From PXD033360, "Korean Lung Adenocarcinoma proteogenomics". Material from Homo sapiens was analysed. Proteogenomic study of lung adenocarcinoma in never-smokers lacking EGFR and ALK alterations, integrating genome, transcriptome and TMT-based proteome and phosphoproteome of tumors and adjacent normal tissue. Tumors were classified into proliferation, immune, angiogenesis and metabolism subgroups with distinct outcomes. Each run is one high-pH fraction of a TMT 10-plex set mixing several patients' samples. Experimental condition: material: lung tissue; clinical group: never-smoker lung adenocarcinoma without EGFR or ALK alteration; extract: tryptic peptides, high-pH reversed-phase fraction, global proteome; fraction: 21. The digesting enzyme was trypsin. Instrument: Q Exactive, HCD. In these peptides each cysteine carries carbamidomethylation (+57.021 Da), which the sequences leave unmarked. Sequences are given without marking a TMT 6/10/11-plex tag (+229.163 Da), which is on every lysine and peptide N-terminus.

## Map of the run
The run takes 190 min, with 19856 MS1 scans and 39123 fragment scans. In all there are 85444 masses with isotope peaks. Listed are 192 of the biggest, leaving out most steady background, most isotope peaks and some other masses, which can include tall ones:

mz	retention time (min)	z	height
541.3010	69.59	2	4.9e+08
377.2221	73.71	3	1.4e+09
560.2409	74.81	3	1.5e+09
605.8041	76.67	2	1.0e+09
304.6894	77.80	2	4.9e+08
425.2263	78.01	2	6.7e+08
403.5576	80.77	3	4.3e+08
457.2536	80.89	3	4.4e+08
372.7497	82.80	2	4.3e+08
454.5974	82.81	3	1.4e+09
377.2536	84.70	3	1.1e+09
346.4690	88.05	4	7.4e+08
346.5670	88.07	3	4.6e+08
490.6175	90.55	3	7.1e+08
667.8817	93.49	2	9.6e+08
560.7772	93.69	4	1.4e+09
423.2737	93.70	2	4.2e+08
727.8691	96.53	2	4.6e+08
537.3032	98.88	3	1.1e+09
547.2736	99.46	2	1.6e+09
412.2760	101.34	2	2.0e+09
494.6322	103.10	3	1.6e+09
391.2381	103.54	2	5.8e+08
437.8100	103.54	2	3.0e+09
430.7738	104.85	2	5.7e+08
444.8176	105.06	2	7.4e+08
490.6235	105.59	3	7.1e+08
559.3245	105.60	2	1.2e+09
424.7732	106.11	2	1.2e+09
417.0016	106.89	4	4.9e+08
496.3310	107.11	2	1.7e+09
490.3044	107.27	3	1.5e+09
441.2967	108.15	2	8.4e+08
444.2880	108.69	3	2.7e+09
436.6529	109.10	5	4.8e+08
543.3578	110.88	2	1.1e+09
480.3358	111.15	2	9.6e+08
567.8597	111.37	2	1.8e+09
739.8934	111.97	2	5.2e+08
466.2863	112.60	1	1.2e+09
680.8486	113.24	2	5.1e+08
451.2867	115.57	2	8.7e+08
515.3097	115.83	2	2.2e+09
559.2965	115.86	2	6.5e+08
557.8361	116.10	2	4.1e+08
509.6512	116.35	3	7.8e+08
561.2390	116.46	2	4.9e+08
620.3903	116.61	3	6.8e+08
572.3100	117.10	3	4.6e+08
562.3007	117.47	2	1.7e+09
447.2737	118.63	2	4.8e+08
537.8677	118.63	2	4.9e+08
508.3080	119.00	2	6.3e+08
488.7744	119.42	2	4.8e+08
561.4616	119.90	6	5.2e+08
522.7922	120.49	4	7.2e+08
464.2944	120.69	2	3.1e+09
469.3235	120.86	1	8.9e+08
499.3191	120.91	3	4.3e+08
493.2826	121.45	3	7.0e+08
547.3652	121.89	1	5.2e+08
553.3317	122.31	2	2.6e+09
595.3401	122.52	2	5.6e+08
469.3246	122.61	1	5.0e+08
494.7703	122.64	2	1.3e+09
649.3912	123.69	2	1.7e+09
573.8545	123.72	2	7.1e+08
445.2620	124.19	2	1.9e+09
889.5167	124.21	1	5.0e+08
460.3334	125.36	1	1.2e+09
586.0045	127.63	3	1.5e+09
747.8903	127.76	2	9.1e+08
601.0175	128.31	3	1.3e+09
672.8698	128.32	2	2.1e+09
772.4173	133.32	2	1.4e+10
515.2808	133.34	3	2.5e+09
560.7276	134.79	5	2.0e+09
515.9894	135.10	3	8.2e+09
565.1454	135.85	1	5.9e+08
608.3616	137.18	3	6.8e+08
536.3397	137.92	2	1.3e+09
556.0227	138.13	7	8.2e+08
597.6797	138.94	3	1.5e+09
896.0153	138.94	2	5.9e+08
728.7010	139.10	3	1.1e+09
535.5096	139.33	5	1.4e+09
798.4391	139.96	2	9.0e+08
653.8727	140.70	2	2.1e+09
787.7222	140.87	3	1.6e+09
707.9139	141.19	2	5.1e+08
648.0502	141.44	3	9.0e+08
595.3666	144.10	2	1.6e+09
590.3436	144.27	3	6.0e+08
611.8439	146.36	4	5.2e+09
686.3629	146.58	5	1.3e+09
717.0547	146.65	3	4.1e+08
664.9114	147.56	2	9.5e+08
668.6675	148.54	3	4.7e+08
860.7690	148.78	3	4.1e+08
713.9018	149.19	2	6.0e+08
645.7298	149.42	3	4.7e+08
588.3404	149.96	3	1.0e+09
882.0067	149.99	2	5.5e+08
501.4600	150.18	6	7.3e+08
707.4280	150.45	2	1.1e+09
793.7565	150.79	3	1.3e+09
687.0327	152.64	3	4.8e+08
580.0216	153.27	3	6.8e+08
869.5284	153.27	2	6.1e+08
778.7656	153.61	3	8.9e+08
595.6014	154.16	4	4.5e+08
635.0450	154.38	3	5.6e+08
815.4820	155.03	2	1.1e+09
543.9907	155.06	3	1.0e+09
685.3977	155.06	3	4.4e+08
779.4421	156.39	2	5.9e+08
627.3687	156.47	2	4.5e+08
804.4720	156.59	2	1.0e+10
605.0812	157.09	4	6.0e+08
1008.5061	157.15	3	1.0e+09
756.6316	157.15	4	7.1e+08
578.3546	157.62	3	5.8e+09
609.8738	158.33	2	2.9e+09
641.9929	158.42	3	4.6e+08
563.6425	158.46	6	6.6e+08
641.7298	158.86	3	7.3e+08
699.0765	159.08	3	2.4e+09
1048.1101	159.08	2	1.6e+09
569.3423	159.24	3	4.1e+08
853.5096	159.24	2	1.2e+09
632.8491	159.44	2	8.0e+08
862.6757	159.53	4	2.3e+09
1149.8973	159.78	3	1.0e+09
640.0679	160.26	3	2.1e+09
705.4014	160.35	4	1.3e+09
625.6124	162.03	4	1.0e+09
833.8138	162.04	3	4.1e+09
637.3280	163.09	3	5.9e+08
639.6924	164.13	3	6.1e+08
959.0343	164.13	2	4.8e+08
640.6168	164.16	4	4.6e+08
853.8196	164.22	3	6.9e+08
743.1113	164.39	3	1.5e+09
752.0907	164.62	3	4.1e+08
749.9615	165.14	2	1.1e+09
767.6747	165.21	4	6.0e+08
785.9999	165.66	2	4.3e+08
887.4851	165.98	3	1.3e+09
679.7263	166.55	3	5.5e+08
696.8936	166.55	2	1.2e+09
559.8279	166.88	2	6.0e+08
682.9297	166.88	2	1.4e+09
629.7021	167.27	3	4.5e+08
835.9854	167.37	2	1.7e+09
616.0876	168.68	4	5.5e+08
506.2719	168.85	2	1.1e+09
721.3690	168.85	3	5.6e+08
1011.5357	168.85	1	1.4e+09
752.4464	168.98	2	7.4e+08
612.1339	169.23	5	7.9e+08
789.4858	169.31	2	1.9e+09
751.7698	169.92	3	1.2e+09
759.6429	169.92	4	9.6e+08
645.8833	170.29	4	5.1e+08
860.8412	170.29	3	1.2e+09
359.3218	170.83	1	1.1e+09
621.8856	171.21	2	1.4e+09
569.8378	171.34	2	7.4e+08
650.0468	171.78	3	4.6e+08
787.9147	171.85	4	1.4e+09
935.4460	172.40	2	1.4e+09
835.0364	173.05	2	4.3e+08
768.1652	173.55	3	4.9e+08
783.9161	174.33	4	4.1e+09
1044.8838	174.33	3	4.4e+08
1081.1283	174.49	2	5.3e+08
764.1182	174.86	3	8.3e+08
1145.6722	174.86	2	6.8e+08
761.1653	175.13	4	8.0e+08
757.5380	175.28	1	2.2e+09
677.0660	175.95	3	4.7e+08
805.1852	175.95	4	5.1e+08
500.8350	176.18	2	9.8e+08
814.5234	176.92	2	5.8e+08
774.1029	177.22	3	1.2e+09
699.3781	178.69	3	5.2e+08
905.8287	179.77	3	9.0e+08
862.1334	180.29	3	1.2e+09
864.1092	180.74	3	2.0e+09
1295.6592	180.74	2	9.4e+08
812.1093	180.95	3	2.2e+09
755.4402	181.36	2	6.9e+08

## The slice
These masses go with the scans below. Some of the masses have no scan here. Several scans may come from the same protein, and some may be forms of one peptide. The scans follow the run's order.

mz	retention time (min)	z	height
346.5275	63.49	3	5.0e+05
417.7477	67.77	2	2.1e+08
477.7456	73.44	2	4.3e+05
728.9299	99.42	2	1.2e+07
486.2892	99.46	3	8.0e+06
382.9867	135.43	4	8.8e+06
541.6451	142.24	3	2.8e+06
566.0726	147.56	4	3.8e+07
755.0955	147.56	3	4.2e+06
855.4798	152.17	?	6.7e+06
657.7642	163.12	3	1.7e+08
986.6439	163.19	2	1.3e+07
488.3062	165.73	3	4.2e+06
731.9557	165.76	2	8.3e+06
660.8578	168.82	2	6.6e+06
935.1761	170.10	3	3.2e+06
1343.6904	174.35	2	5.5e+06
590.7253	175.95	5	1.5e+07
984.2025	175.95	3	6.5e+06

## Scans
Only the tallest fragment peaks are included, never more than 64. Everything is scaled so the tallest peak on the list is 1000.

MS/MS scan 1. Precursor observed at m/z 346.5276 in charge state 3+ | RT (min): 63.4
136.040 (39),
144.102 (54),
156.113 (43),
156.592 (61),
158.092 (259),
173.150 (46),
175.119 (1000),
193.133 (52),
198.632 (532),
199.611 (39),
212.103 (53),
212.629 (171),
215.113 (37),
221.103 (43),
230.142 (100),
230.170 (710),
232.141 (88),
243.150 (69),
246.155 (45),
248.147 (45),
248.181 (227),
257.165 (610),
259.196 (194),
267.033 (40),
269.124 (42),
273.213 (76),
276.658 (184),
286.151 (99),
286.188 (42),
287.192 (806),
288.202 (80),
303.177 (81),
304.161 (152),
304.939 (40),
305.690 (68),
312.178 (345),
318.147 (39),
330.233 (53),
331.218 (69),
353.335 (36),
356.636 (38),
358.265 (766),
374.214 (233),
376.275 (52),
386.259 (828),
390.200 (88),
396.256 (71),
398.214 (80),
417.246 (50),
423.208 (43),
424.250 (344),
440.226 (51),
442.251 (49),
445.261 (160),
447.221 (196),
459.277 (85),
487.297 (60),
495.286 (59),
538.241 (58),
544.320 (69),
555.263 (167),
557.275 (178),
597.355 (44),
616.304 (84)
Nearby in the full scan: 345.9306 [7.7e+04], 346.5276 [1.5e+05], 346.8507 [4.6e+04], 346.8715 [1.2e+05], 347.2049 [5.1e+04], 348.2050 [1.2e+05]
Sequences that fit: {"GVPNEHR": "secure, 98%"}
Source protein: Specifically androgen-regulated gene protein (SARG, Q9BW04)
Fragment annotation: 156.592: y2++ | 158.092: y1-NH3+ | 175.119: y1+ | 212.103: internal PN | 230.170: whole tag | 259.196: a1+ | 287.192: b1+ | 312.178: y2+ | 318.147: y5-NH3++ | 358.265: a2+ | 386.259: b2+ | 423.208: y3-H2O+ | 538.241: y4-NH3+ | 555.263: y4+ | 597.355: b4+
Probable second peptide in the scan: GHAGLAGAR, charge 3, m/z 346.87; its peaks: 246.155: y2+ | 303.177: y3+ | 374.214: y4+ | 424.250: b2+ | 487.297: y5+ | 495.286: b3+ | 544.320: y6+

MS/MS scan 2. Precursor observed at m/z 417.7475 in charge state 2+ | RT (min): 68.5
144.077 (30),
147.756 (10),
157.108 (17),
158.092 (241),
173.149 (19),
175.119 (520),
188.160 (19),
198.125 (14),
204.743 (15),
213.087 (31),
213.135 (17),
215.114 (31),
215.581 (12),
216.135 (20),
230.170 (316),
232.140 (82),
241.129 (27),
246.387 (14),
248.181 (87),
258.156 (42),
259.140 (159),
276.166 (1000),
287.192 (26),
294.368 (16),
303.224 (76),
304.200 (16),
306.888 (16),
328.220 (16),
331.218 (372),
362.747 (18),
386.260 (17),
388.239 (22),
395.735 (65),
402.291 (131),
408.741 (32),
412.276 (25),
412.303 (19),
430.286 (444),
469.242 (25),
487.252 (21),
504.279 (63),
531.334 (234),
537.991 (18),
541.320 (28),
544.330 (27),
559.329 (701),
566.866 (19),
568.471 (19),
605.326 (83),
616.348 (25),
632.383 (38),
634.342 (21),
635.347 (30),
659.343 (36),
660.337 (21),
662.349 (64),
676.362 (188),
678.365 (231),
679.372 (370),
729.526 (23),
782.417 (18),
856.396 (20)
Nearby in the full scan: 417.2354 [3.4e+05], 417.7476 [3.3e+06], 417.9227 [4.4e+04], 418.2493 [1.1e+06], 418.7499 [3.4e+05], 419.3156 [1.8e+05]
Sequences that fit: no reliable match

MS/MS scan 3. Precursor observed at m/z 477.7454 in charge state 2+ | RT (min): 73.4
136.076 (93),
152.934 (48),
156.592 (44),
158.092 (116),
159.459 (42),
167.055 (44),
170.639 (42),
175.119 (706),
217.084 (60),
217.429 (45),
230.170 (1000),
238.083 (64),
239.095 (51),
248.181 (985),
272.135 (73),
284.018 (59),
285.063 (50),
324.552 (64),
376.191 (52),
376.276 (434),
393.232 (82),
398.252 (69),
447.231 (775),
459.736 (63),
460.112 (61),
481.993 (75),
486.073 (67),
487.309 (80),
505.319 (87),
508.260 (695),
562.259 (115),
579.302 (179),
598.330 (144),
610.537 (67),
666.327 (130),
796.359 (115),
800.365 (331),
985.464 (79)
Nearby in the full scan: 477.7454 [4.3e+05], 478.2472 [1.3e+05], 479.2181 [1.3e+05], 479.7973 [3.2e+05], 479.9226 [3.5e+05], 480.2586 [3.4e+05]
Sequences that fit: {"YDGAGSR": "favoured, 70%"}
Source protein: Activating molecule in BECN1-regulated autophagy protein 1 (AMBRA1, Q9C0C7), if the peptide is right
Fragment annotation: 136.076: imm Y | 158.092: y1-NH3+ | 175.119: y1+ | 230.170: whole tag | 393.232: b1+ | 447.231: y5+ | 508.260: b2+ | 562.259: y6+

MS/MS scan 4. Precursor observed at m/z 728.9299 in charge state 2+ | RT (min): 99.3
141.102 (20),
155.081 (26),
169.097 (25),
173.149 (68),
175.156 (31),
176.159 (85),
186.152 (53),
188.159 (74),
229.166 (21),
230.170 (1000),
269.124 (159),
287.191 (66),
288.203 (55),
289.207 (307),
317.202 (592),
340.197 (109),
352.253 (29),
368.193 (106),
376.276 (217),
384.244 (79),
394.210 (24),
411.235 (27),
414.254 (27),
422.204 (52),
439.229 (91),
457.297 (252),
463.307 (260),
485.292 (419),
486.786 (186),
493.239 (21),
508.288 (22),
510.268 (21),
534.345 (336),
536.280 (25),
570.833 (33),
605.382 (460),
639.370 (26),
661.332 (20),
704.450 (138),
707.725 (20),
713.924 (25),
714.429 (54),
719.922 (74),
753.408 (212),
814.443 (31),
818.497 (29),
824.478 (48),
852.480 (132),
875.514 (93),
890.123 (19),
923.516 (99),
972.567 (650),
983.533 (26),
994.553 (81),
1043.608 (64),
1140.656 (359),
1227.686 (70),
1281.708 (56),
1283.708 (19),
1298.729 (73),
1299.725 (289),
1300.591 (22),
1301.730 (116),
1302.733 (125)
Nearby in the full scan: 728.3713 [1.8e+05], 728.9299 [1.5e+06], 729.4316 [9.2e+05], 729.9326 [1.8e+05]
Sequences that fit: {"SPAPGNVAASK": "secure, 99%"}
Source protein: Specifically androgen-regulated gene protein (SARG, Q9BW04)
Fragment annotation: 141.102: internal PA-CO | 155.081: internal PG | 169.097: internal PA | 230.170: whole tag | 269.124: internal PGN | 289.207: a1+ | 317.202: b1+ | 368.193: internal PGNV | 376.276: y1+ | 414.254: b2+ | 439.229: internal PGNVA | 457.297: a3+ | 463.307: y2+ | 485.292: b3+ | 486.786: y8++ | 510.268: internal PGNVAA | 534.345: y3+ | 536.280: internal PAPGNV | 570.833: y10++ | 605.382: y4+ | 639.370: b5+ | 704.450: y5+ | 719.922: precursor-H2O++ | 753.408: b6+ | 818.497: y6+ | 824.478: a7+ | 852.480: b7+ | 875.514: y7+ | 923.516: b8+ | 972.567: y8+ | 994.553: b9+ | 1043.608: y9+ | 1140.656: y10+

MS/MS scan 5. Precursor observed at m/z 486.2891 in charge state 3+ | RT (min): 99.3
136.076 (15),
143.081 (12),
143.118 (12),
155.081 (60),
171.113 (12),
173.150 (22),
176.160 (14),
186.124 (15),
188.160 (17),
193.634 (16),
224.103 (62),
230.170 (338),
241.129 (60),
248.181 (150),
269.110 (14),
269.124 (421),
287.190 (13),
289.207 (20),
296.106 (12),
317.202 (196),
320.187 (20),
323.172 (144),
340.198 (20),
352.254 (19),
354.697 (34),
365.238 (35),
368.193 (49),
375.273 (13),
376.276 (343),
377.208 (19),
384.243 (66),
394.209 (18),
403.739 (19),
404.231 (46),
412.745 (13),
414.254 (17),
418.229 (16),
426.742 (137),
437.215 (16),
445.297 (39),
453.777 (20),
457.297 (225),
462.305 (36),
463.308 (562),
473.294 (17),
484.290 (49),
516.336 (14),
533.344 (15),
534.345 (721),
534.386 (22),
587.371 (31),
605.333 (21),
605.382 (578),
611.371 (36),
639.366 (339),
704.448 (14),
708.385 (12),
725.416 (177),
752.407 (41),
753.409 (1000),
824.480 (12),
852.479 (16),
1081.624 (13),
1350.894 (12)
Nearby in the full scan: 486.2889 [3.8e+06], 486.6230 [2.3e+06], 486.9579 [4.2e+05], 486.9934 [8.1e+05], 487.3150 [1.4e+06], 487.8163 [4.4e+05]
The same neutral mass as scan 4, in a different charge state and at about the same time. Recurring here: that scan's b5+, b6+, b7+, y1+, y2+, y3+, y4+ and y5+.
Sequences that fit: {"SPAPGNVAASK": "secure, 99%"}
Source protein: Specifically androgen-regulated gene protein (SARG, Q9BW04)
Fragment annotation: 143.081: internal AA | 143.118: internal VA-CO | 155.081: internal PG | 171.113: internal VA | 230.170: whole tag | 269.124: internal PGN | 289.207: a1+ | 317.202: b1+ | 323.172: internal PAPG | 368.193: internal PGNV | 376.276: y1+ | 414.254: b2+ | 437.215: internal PAPGN | 445.297: y2-H2O+ | 457.297: a3+ | 463.308: y2+ | 516.336: y3-H2O+ | 534.345: y3+ | 587.371: y4-H2O+ | 605.382: y4+ | 611.371: a5+ | 639.366: b5+ | 704.448: y5+ | 725.416: a6+ | 753.409: b6+ | 824.480: a7+ | 852.479: b7+

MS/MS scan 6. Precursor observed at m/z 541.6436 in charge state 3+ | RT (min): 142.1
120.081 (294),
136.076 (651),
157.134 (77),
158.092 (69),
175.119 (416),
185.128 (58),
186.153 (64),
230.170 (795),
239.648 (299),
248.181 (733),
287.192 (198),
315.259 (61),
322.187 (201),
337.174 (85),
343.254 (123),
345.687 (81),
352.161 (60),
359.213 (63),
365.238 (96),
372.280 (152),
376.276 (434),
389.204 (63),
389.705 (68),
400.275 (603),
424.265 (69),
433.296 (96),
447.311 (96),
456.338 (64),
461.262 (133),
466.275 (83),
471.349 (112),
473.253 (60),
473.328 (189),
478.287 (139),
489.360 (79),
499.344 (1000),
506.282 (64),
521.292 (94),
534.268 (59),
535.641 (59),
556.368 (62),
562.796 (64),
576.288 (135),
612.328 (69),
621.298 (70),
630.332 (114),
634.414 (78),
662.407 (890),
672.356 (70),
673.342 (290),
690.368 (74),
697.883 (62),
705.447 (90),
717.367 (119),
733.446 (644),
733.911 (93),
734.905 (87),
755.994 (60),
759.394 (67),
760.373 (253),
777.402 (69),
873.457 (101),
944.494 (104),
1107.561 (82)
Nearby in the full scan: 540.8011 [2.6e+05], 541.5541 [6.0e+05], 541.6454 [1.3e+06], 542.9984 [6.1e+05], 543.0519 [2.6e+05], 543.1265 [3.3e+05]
Sequences that fit: {"GIVYAISPDRFR": "secure, 99%"}
Source protein: Serine/threonine-protein kinase DCLK1 (DCLK1, O15075)
Fragment annotation: 120.081: imm F | 136.076: imm Y | 157.134: internal AI-CO | 158.092: y1-NH3+ | 175.119: y1+ | 185.128: internal AI | 230.170: whole tag | 239.648: y3++ | 287.192: b1+ | 322.187: y2+ | 337.174: y5-NH3++ | 345.687: y5++ | 372.280: a2+ | 389.204: y6++ | 400.275: b2+ | 461.262: y3-NH3+ | 471.349: a3+ | 478.287: y3+ | 499.344: b3+ | 535.641: precursor-H2O+++ | 562.796: y9++ | 576.288: y4-NH3+ | 612.328: y10++ | 634.414: a4+ | 662.407: b4+ | 672.356: y5-H2O+ | 673.342: y5-NH3+ | 690.368: y5+ | 705.447: a5+ | 733.446: b5+ | 759.394: y6-H2O+ | 760.373: y6-NH3+ | 777.402: y6+ | 873.457: y7-NH3+ | 944.494: y8-NH3+ | 1107.561: y9-NH3+

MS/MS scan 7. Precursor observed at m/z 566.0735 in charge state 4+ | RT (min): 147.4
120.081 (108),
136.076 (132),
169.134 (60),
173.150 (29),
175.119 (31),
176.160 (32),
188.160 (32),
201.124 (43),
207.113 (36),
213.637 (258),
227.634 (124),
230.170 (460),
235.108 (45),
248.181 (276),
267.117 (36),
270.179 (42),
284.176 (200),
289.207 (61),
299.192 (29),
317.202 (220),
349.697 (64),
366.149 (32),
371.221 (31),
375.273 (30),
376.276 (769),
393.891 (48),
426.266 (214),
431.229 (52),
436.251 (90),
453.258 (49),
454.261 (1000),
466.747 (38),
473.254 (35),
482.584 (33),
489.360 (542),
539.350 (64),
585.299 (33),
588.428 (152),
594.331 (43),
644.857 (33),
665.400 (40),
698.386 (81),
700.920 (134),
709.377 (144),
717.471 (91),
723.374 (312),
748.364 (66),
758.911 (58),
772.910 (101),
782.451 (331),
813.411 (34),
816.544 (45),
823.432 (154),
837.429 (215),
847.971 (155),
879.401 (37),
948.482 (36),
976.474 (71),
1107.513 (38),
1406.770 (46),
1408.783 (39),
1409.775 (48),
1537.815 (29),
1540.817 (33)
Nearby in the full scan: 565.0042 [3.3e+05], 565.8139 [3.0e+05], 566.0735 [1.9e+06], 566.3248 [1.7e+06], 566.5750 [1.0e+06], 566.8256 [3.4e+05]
Sequences that fit: {"SHLMYAVREEVEVLK": "secure, 99%"}
Source protein: TSC22 domain family protein 2 (TSC22D2, O75157) (or a close relative)
Fragment annotation: 136.076: imm Y | 207.113: internal YA-CO | 227.634: b2++ | 230.170: whole tag | 235.108: internal YA | 284.176: b3++ | 289.207: a1+ | 317.202: b1+ | 349.697: b4++ | 366.149: internal MYA | 376.276: y1+ | 426.266: a2+ | 431.229: b5++ | 436.251: b2-H2O+ | 454.261: b2+ | 466.747: b6++ | 482.584: b10+++ | 489.360: y2+ | 539.350: a3+ | 588.428: y3+ | 594.331: b8++ | 665.400: y9++ | 698.386: b4+ | 700.920: y10++ | 717.471: y4+ | 723.374: b10++ | 772.910: b11++ | 782.451: y11++ | 816.544: y5+ | 837.429: b12++ | 847.971: y12++

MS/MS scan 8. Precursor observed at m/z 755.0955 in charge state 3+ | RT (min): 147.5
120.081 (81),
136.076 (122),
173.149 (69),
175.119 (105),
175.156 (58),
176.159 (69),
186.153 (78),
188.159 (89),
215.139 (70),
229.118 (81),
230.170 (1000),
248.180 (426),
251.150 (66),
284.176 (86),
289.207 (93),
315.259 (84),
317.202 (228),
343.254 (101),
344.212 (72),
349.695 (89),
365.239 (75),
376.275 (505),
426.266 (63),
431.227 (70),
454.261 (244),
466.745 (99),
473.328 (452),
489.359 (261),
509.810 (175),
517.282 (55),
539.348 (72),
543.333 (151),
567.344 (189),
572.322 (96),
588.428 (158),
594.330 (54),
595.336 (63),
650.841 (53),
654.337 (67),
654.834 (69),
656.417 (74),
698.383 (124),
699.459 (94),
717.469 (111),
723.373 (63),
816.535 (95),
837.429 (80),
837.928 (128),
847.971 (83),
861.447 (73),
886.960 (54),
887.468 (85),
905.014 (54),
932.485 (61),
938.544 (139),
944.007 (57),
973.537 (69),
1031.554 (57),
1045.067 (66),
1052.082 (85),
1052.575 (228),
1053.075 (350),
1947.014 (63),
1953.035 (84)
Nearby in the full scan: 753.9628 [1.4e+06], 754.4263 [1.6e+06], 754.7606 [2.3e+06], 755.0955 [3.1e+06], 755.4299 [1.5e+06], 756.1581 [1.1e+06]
Sequences that fit: {"SHLMYAVREEVEVLK selected as M+2": "secure, 99%"}
Source protein: TSC22 domain family protein 2 (TSC22D2, O75157) (or a close relative)
Fragment annotation: 136.076: imm Y | 230.170: whole tag | 284.176: b3++ | 289.207: a1+ | 317.202: b1+ | 349.695: b4++ | 376.275: y1+ | 426.266: a2+ | 431.227: b5++ | 454.261: b2+ | 466.745: b6++ | 489.359: y2+ | 539.348: a3+ | 567.344: b3+ | 588.428: y3+ | 594.330: b8++ | 698.383: b4+ | 699.459: y4-H2O+ | 717.469: y4+ | 723.373: b10++ | 816.535: y5+ | 837.429: b12++ | 837.928: b12++ isotope | 847.971: y12++ | 861.447: b5+ | 886.960: b13++ | 887.468: b13++ isotope | 932.485: b6+ | 1031.554: b7+

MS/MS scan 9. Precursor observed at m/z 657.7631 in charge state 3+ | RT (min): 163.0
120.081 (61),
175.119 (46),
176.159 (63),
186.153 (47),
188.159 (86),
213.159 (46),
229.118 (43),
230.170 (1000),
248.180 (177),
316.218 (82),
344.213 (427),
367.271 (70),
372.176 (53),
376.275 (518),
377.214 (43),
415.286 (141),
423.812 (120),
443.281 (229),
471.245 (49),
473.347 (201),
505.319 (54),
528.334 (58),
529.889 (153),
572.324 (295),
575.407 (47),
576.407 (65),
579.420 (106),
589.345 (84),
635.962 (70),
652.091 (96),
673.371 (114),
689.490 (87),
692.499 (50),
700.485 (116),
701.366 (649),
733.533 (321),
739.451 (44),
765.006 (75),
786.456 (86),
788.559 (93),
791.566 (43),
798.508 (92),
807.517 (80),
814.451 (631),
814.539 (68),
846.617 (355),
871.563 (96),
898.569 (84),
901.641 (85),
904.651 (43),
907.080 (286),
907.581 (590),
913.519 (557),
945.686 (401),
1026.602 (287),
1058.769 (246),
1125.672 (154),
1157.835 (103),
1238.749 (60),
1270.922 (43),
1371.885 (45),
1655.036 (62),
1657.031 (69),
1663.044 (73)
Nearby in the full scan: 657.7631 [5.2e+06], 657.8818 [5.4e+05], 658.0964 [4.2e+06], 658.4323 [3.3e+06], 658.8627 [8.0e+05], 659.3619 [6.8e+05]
Sequences that fit: {"NVEELVIVLKK": "secure, 99%"}
Source protein: Coatomer subunit beta (COPB1, P53618)
Fragment annotation: 213.159: internal LV | 229.118: internal VE | 230.170: whole tag | 316.218: a1+ | 344.213: b1+ | 367.271: y2++ | 372.176: internal EEL | 376.275: y1+ | 415.286: a2+ | 423.812: y3++ | 443.281: b2+ | 471.245: internal VEEL | 473.347: y4++ | 529.889: y5++ | 572.324: b3+ | 579.420: y6++ | 635.962: y7++ | 652.091: precursor-NH3+++ | 673.371: a4+ | 700.485: y8++ | 701.366: b4+ | 733.533: y2+ | 765.006: y9++ | 786.456: a5+ | 798.508: b10++ | 814.451: b5+ | 814.539: y10++ | 846.617: y3+ | 913.519: b6+ | 945.686: y4+ | 1026.602: b7+ | 1058.769: y5+ | 1125.672: b8+ | 1157.835: y6+ | 1238.749: b9+ | 1270.922: y7+

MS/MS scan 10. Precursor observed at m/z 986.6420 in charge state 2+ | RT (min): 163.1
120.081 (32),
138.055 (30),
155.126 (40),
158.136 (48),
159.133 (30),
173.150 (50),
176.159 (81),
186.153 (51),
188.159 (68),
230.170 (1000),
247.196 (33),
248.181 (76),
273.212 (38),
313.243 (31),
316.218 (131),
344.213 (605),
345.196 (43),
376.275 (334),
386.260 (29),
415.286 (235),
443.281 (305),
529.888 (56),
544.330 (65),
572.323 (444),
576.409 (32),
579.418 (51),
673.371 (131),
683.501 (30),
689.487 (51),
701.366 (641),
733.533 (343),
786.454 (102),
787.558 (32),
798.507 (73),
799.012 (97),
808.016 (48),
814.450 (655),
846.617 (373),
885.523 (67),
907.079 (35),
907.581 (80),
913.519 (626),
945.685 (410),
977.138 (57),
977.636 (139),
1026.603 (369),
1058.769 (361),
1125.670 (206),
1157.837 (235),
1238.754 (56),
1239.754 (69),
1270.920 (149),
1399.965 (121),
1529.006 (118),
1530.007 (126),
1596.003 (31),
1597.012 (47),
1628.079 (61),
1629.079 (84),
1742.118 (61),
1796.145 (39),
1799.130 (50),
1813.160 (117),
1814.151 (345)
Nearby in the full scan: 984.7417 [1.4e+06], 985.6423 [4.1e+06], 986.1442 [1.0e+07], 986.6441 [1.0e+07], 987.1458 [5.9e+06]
Sequences that fit: {"NVEELVIVLKK selected as M+1": "secure, 99%"}
Source protein: Coatomer subunit beta (COPB1, P53618)
Fragment annotation: 230.170: whole tag | 316.218: a1+ | 344.213: b1+ | 376.275: y1+ | 415.286: a2+ | 443.281: b2+ | 529.888: y5++ | 544.330: a3+ | 572.323: b3+ | 579.418: y6++ | 673.371: a4+ | 683.501: internal IVLK | 701.366: b4+ | 733.533: y2+ | 786.454: a5+ | 798.507: b10++ | 799.012: b10++ isotope | 814.450: b5+ | 846.617: y3+ | 885.523: a6+ | 913.519: b6+ | 945.685: y4+ | 977.138: precursor-H2O++ | 977.636: precursor-NH3++ | 1026.603: b7+ | 1058.769: y5+ | 1125.670: b8+ | 1157.837: y6+ | 1238.754: b9+ | 1239.754: b9+ isotope | 1270.920: y7+ | 1399.965: y8+ | 1529.006: y9+ | 1530.007: y9+ isotope | 1596.003: b10+ | 1597.012: b10+ isotope | 1628.079: y10+ | 1629.079: y10+ isotope

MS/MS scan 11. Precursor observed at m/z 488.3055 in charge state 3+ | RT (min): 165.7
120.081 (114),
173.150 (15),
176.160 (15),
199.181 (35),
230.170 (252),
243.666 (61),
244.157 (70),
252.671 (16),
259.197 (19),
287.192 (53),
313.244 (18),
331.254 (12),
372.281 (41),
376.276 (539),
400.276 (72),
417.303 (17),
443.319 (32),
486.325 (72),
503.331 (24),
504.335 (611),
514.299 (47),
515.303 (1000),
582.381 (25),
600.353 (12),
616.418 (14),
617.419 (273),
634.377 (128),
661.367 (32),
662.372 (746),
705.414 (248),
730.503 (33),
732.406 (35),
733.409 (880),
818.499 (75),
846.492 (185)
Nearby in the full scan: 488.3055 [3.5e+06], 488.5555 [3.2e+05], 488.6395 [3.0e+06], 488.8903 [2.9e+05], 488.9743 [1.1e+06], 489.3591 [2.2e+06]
Sequences that fit: {"GLDFALLQK": "secure, 99%"}
Source protein: Protein Red (IK, Q13123)
Fragment annotation: 120.081: imm F | 230.170: whole tag | 244.157: y2-NH3++ | 252.671: y2++ | 259.197: a1+ | 287.192: b1+ | 372.281: a2+ | 376.276: y1+ | 400.276: b2+ | 486.325: y2-H2O+ | 504.335: y2+ | 515.303: b3+ | 617.419: y3+ | 634.377: a4+ | 662.372: b4+ | 705.414: a5+ | 730.503: y4+ | 733.409: b5+ | 818.499: a6+ | 846.492: b6+

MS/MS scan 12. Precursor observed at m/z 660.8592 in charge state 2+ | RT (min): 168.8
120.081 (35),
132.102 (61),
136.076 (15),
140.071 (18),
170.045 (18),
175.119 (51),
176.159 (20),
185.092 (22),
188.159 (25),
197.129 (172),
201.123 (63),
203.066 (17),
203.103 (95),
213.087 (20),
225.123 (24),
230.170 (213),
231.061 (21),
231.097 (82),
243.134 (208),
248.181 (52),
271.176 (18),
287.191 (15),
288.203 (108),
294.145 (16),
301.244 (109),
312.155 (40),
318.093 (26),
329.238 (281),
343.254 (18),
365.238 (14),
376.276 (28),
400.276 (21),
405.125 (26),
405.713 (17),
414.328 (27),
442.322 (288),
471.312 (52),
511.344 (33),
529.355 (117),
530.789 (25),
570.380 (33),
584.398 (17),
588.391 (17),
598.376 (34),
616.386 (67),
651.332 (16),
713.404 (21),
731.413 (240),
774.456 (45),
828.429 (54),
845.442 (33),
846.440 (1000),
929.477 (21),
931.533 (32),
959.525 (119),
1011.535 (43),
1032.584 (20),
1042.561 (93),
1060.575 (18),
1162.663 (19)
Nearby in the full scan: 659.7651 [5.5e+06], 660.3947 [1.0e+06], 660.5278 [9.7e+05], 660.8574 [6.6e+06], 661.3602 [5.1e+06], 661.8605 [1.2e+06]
Sequences that fit: {"VISSDDLTEL": "secure, 99%"}
Source protein: Calpain-6 (CAPN6, Q9Y6Q1)
Fragment annotation: 132.102: y1+ | 201.123: internal IS | 203.066: internal SD | 203.103: internal TE-CO | 213.087: internal TE-H2O | 230.170: whole tag | 231.061: internal DD | 231.097: internal TE | 243.134: y2-H2O+ | 301.244: a1+ | 318.093: internal SDD | 329.238: b1+ | 405.125: internal SSDD | 414.328: a2+ | 442.322: b2+ | 511.344: b3-H2O+ | 529.355: b3+ | 588.391: a4+ | 598.376: b4-H2O+ | 616.386: b4+ | 713.404: b5-H2O+ | 731.413: b5+ | 828.429: b6-H2O+ | 846.440: b6+ | 931.533: a7+ | 959.525: b7+ | 1032.584: a8+ | 1042.561: b8-H2O+ | 1060.575: b8+

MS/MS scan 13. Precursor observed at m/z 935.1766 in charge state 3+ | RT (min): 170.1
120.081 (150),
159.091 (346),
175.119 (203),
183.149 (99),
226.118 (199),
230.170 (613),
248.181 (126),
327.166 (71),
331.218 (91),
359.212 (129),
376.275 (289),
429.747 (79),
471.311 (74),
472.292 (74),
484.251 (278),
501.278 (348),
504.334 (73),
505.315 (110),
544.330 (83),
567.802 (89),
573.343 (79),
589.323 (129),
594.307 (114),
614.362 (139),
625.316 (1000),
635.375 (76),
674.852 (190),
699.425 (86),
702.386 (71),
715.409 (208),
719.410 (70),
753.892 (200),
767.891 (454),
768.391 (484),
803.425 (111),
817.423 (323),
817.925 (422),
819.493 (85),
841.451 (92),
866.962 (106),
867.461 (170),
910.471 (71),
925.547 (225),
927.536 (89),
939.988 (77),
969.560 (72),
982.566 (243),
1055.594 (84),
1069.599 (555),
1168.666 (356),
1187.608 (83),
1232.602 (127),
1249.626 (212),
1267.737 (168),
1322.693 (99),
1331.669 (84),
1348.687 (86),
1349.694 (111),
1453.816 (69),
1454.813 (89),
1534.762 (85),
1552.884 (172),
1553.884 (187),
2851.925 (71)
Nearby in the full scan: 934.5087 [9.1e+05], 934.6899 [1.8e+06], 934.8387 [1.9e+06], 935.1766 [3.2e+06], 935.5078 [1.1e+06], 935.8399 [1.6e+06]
Sequences that fit: {"ELTERFEDVWVVSGPLTLPQTR selected as M+2": "secure, 99%"}
Source protein: Nuclease EXOG, mitochondrial (EXOG, Q9Y2C4)
Fragment annotation: 120.081: imm F | 159.091: imm W | 175.119: y1+ | 226.118: internal PQ | 230.170: whole tag | 327.166: internal PQT | 331.218: a1+ | 359.212: b1+ | 429.747: b5++ | 472.292: b2+ | 484.251: y4-NH3+ | 501.278: y4+ | 567.802: b7++ | 573.343: b3+ | 614.362: y5+ | 625.316: b8++ | 674.852: b9++ | 702.386: b4+ | 715.409: y6+ | 767.891: b10++ | 768.391: b10++ isotope | 817.423: b11++ | 817.925: b11++ isotope | 866.962: b12++ | 867.461: b12++ isotope | 910.471: b13++ | 925.547: y8+ | 982.566: y9+ | 1069.599: y10+ | 1168.666: y11+ | 1232.602: b8-NH3+ | 1249.626: b8+ | 1267.737: y12+ | 1331.669: b9-NH3+ | 1348.687: b9+ | 1349.694: b9+ isotope | 1453.816: y13+ | 1454.813: y13+ isotope | 1534.762: b10+ | 1552.884: y14+ | 1553.884: y14+ isotope

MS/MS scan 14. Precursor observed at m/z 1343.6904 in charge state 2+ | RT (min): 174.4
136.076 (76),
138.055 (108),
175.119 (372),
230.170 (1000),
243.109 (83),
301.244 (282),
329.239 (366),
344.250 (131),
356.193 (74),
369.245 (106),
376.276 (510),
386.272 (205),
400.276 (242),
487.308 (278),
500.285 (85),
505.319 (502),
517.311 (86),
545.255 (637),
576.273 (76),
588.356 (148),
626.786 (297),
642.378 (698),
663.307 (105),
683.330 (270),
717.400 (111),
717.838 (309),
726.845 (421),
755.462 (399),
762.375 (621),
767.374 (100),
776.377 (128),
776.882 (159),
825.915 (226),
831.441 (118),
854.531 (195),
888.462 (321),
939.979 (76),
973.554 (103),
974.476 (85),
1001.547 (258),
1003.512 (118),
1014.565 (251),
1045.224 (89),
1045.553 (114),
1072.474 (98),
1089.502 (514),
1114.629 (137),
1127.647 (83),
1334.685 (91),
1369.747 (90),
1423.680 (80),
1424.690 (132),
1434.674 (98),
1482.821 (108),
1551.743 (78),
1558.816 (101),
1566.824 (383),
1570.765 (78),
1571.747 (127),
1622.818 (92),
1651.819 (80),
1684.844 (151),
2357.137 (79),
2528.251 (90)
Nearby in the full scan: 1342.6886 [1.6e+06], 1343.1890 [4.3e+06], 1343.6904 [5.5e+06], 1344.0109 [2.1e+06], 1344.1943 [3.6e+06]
Sequences that fit: {"VASTENGIIFGNIVYDVSGAASDR selected as M+2": "probable, 95%"}
Source protein: Coatomer subunit beta (COPB1, P53618)
Fragment annotation: 136.076: imm Y | 175.119: y1+ | 230.170: whole tag | 301.244: a1+ | 329.239: b1+ | 400.276: b2+ | 487.308: b3+ | 576.273: y6+ | 588.356: b4+ | 663.307: y7+ | 717.400: b5+ | 762.375: y8+ | 831.441: b6+ | 888.462: b7+ | 973.554: a8+ | 1001.547: b8+ | 1114.629: b9+ | 1423.680: y14+ | 1424.690: y14+ isotope

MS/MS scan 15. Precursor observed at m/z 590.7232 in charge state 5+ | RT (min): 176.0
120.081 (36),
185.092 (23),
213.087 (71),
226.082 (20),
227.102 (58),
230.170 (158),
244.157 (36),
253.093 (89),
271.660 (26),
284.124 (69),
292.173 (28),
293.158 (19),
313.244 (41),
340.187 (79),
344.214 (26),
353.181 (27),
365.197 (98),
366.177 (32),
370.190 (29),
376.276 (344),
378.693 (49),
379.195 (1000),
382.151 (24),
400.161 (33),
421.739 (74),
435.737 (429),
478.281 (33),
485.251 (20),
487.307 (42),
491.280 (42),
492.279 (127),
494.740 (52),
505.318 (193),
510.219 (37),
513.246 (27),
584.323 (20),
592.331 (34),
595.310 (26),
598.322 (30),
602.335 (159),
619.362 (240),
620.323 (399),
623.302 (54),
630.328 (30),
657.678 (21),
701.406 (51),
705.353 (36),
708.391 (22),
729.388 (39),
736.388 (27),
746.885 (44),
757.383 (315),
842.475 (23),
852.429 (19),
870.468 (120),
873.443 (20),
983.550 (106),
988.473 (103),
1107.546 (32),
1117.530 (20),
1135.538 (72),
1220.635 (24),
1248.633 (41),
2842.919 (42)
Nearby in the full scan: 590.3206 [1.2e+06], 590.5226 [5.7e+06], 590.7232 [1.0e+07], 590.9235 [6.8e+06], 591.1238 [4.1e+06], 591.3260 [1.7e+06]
Sequences that fit: {"NFEHLIPDAPELIHDFLVNEK selected as M+1": "secure, 99%"}
Source protein: Coatomer subunit beta (COPB1, P53618)
Fragment annotation: 120.081: imm F | 185.092: internal PD-CO | 213.087: internal PD | 227.102: internal PE | 230.170: whole tag | 244.157: y2-H2O++ | 253.093: internal HD | 284.124: internal PDA | 340.187: internal PEL | 344.214: b1+ | 366.177: internal IHD | 370.190: b4-H2O++ | 376.276: y1+ | 379.195: b4++ | 400.161: internal HDF | 435.737: b5++ | 487.307: y2-H2O+ | 491.280: b2+ | 492.279: b6++ | 505.318: y2+ | 510.219: internal PDAPE | 513.246: internal IHDF | 592.331: a3+ | 598.322: b8++ | 602.335: y3-NH3+ | 619.362: y3+ | 620.323: b3+ | 623.302: internal PDAPEL | 657.678: b15+++ | 701.406: y4-NH3+ | 705.353: internal PELIHD | 729.388: a4+ | 746.885: b11++ | 757.383: b4+ | 842.475: a5+ | 870.468: b5+ | 983.550: b6+

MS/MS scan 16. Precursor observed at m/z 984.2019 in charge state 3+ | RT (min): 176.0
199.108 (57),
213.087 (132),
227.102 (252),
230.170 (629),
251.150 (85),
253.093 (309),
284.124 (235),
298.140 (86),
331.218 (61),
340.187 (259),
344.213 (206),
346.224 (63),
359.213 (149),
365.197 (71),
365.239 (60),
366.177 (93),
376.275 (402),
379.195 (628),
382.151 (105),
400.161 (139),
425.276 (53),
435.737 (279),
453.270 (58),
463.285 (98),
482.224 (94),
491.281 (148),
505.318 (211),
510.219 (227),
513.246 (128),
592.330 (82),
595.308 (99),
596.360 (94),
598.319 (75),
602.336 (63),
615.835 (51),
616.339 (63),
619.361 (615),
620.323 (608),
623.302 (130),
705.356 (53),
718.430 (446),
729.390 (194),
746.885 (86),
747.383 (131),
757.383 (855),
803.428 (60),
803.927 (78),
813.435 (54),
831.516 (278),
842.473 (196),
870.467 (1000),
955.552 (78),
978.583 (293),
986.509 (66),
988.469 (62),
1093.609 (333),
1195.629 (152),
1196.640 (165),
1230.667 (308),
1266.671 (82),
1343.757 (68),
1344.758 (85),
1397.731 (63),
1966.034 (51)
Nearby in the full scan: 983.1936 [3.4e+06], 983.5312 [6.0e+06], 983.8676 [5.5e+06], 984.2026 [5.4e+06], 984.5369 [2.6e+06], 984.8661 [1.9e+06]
Sequences that fit: {"NFEHLIPDAPELIHDFLVNEK selected as M+2": "secure, 99%"}
Source protein: Coatomer subunit beta (COPB1, P53618)
Fragment annotation: 199.108: internal PE-CO | 213.087: internal PD | 227.102: internal PE | 230.170: whole tag | 251.150: internal HL | 253.093: internal HD | 284.124: internal PDA | 298.140: internal APE | 340.187: internal PEL | 344.213: b1+ | 366.177: internal IHD | 376.275: y1+ | 379.195: b4++ | 400.161: internal HDF | 435.737: b5++ | 453.270: internal PELI | 463.285: a2+ | 491.281: b2+ | 505.318: y2+ | 510.219: internal PDAPE | 513.246: internal IHDF | 592.330: a3+ | 598.319: b8++ | 602.336: y3-NH3+ | 615.835: y8++ | 616.339: y8++ isotope | 619.361: y3+ | 620.323: b3+ | 623.302: internal PDAPEL | 705.356: internal PELIHD | 718.430: y4+ | 729.390: a4+ | 746.885: b11++ | 747.383: b11++ isotope | 757.383: b4+ | 803.428: b12++ | 803.927: b12++ isotope | 831.516: y5+ | 842.473: a5+ | 870.467: b5+ | 978.583: y6+ | 1093.609: y7+ | 1195.629: b8+ | 1196.640: b8+ isotope | 1230.667: y8+ | 1266.671: b9+ | 1343.757: y9+ | 1344.758: y9+ isotope | 1966.034: y15+

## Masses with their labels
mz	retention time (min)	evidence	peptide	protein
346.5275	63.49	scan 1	GVPNEHR	SARG
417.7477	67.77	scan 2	unlabelled	-
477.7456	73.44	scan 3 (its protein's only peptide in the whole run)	YDGAGSR (uncertain)	AMBRA1, if the peptide is right (rests on one peptide)
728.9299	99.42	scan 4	SPAPGNVAASK	SARG
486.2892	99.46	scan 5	SPAPGNVAASK	SARG
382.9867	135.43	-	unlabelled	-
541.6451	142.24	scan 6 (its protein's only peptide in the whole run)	GIVYAISPDRFR	DCLK1 (rests on one peptide)
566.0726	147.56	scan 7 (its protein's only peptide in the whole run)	SHLMYAVREEVEVLK	TSC22D2 (or a close relative) (rests on one peptide)
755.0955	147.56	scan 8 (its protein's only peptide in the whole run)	SHLMYAVREEVEVLK selected as M+2	TSC22D2 (or a close relative) (rests on one peptide)
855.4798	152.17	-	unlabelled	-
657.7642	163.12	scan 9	NVEELVIVLKK	COPB1
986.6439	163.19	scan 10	NVEELVIVLKK selected as M+1	COPB1
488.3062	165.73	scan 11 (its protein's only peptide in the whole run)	GLDFALLQK	IK (rests on one peptide)
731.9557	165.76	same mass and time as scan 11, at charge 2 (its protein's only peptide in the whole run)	GLDFALLQK	IK (rests on one peptide)
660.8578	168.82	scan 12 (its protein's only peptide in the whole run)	VISSDDLTEL	CAPN6 (rests on one peptide)
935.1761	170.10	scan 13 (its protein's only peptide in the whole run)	ELTERFEDVWVVSGPLTLPQTR selected as M+2	EXOG (rests on one peptide)
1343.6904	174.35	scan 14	VASTENGIIFGNIVYDVSGAASDR selected as M+2	COPB1
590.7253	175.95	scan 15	NFEHLIPDAPELIHDFLVNEK selected as M+1	COPB1
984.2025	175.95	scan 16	NFEHLIPDAPELIHDFLVNEK selected as M+2	COPB1

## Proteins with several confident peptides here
- Scans 1, 4 and 5: 2 peptides of Specifically androgen-regulated gene protein (SARG, Q9BW04). These scans cover residues 429-439 and 583-589 of its 601 residues.
- Scans 9, 10, 14, 15 and 16: 3 peptides of Coatomer subunit beta (COPB1, P53618). These scans cover residues 165-185, 352-362 and 791-814 of its 953 residues.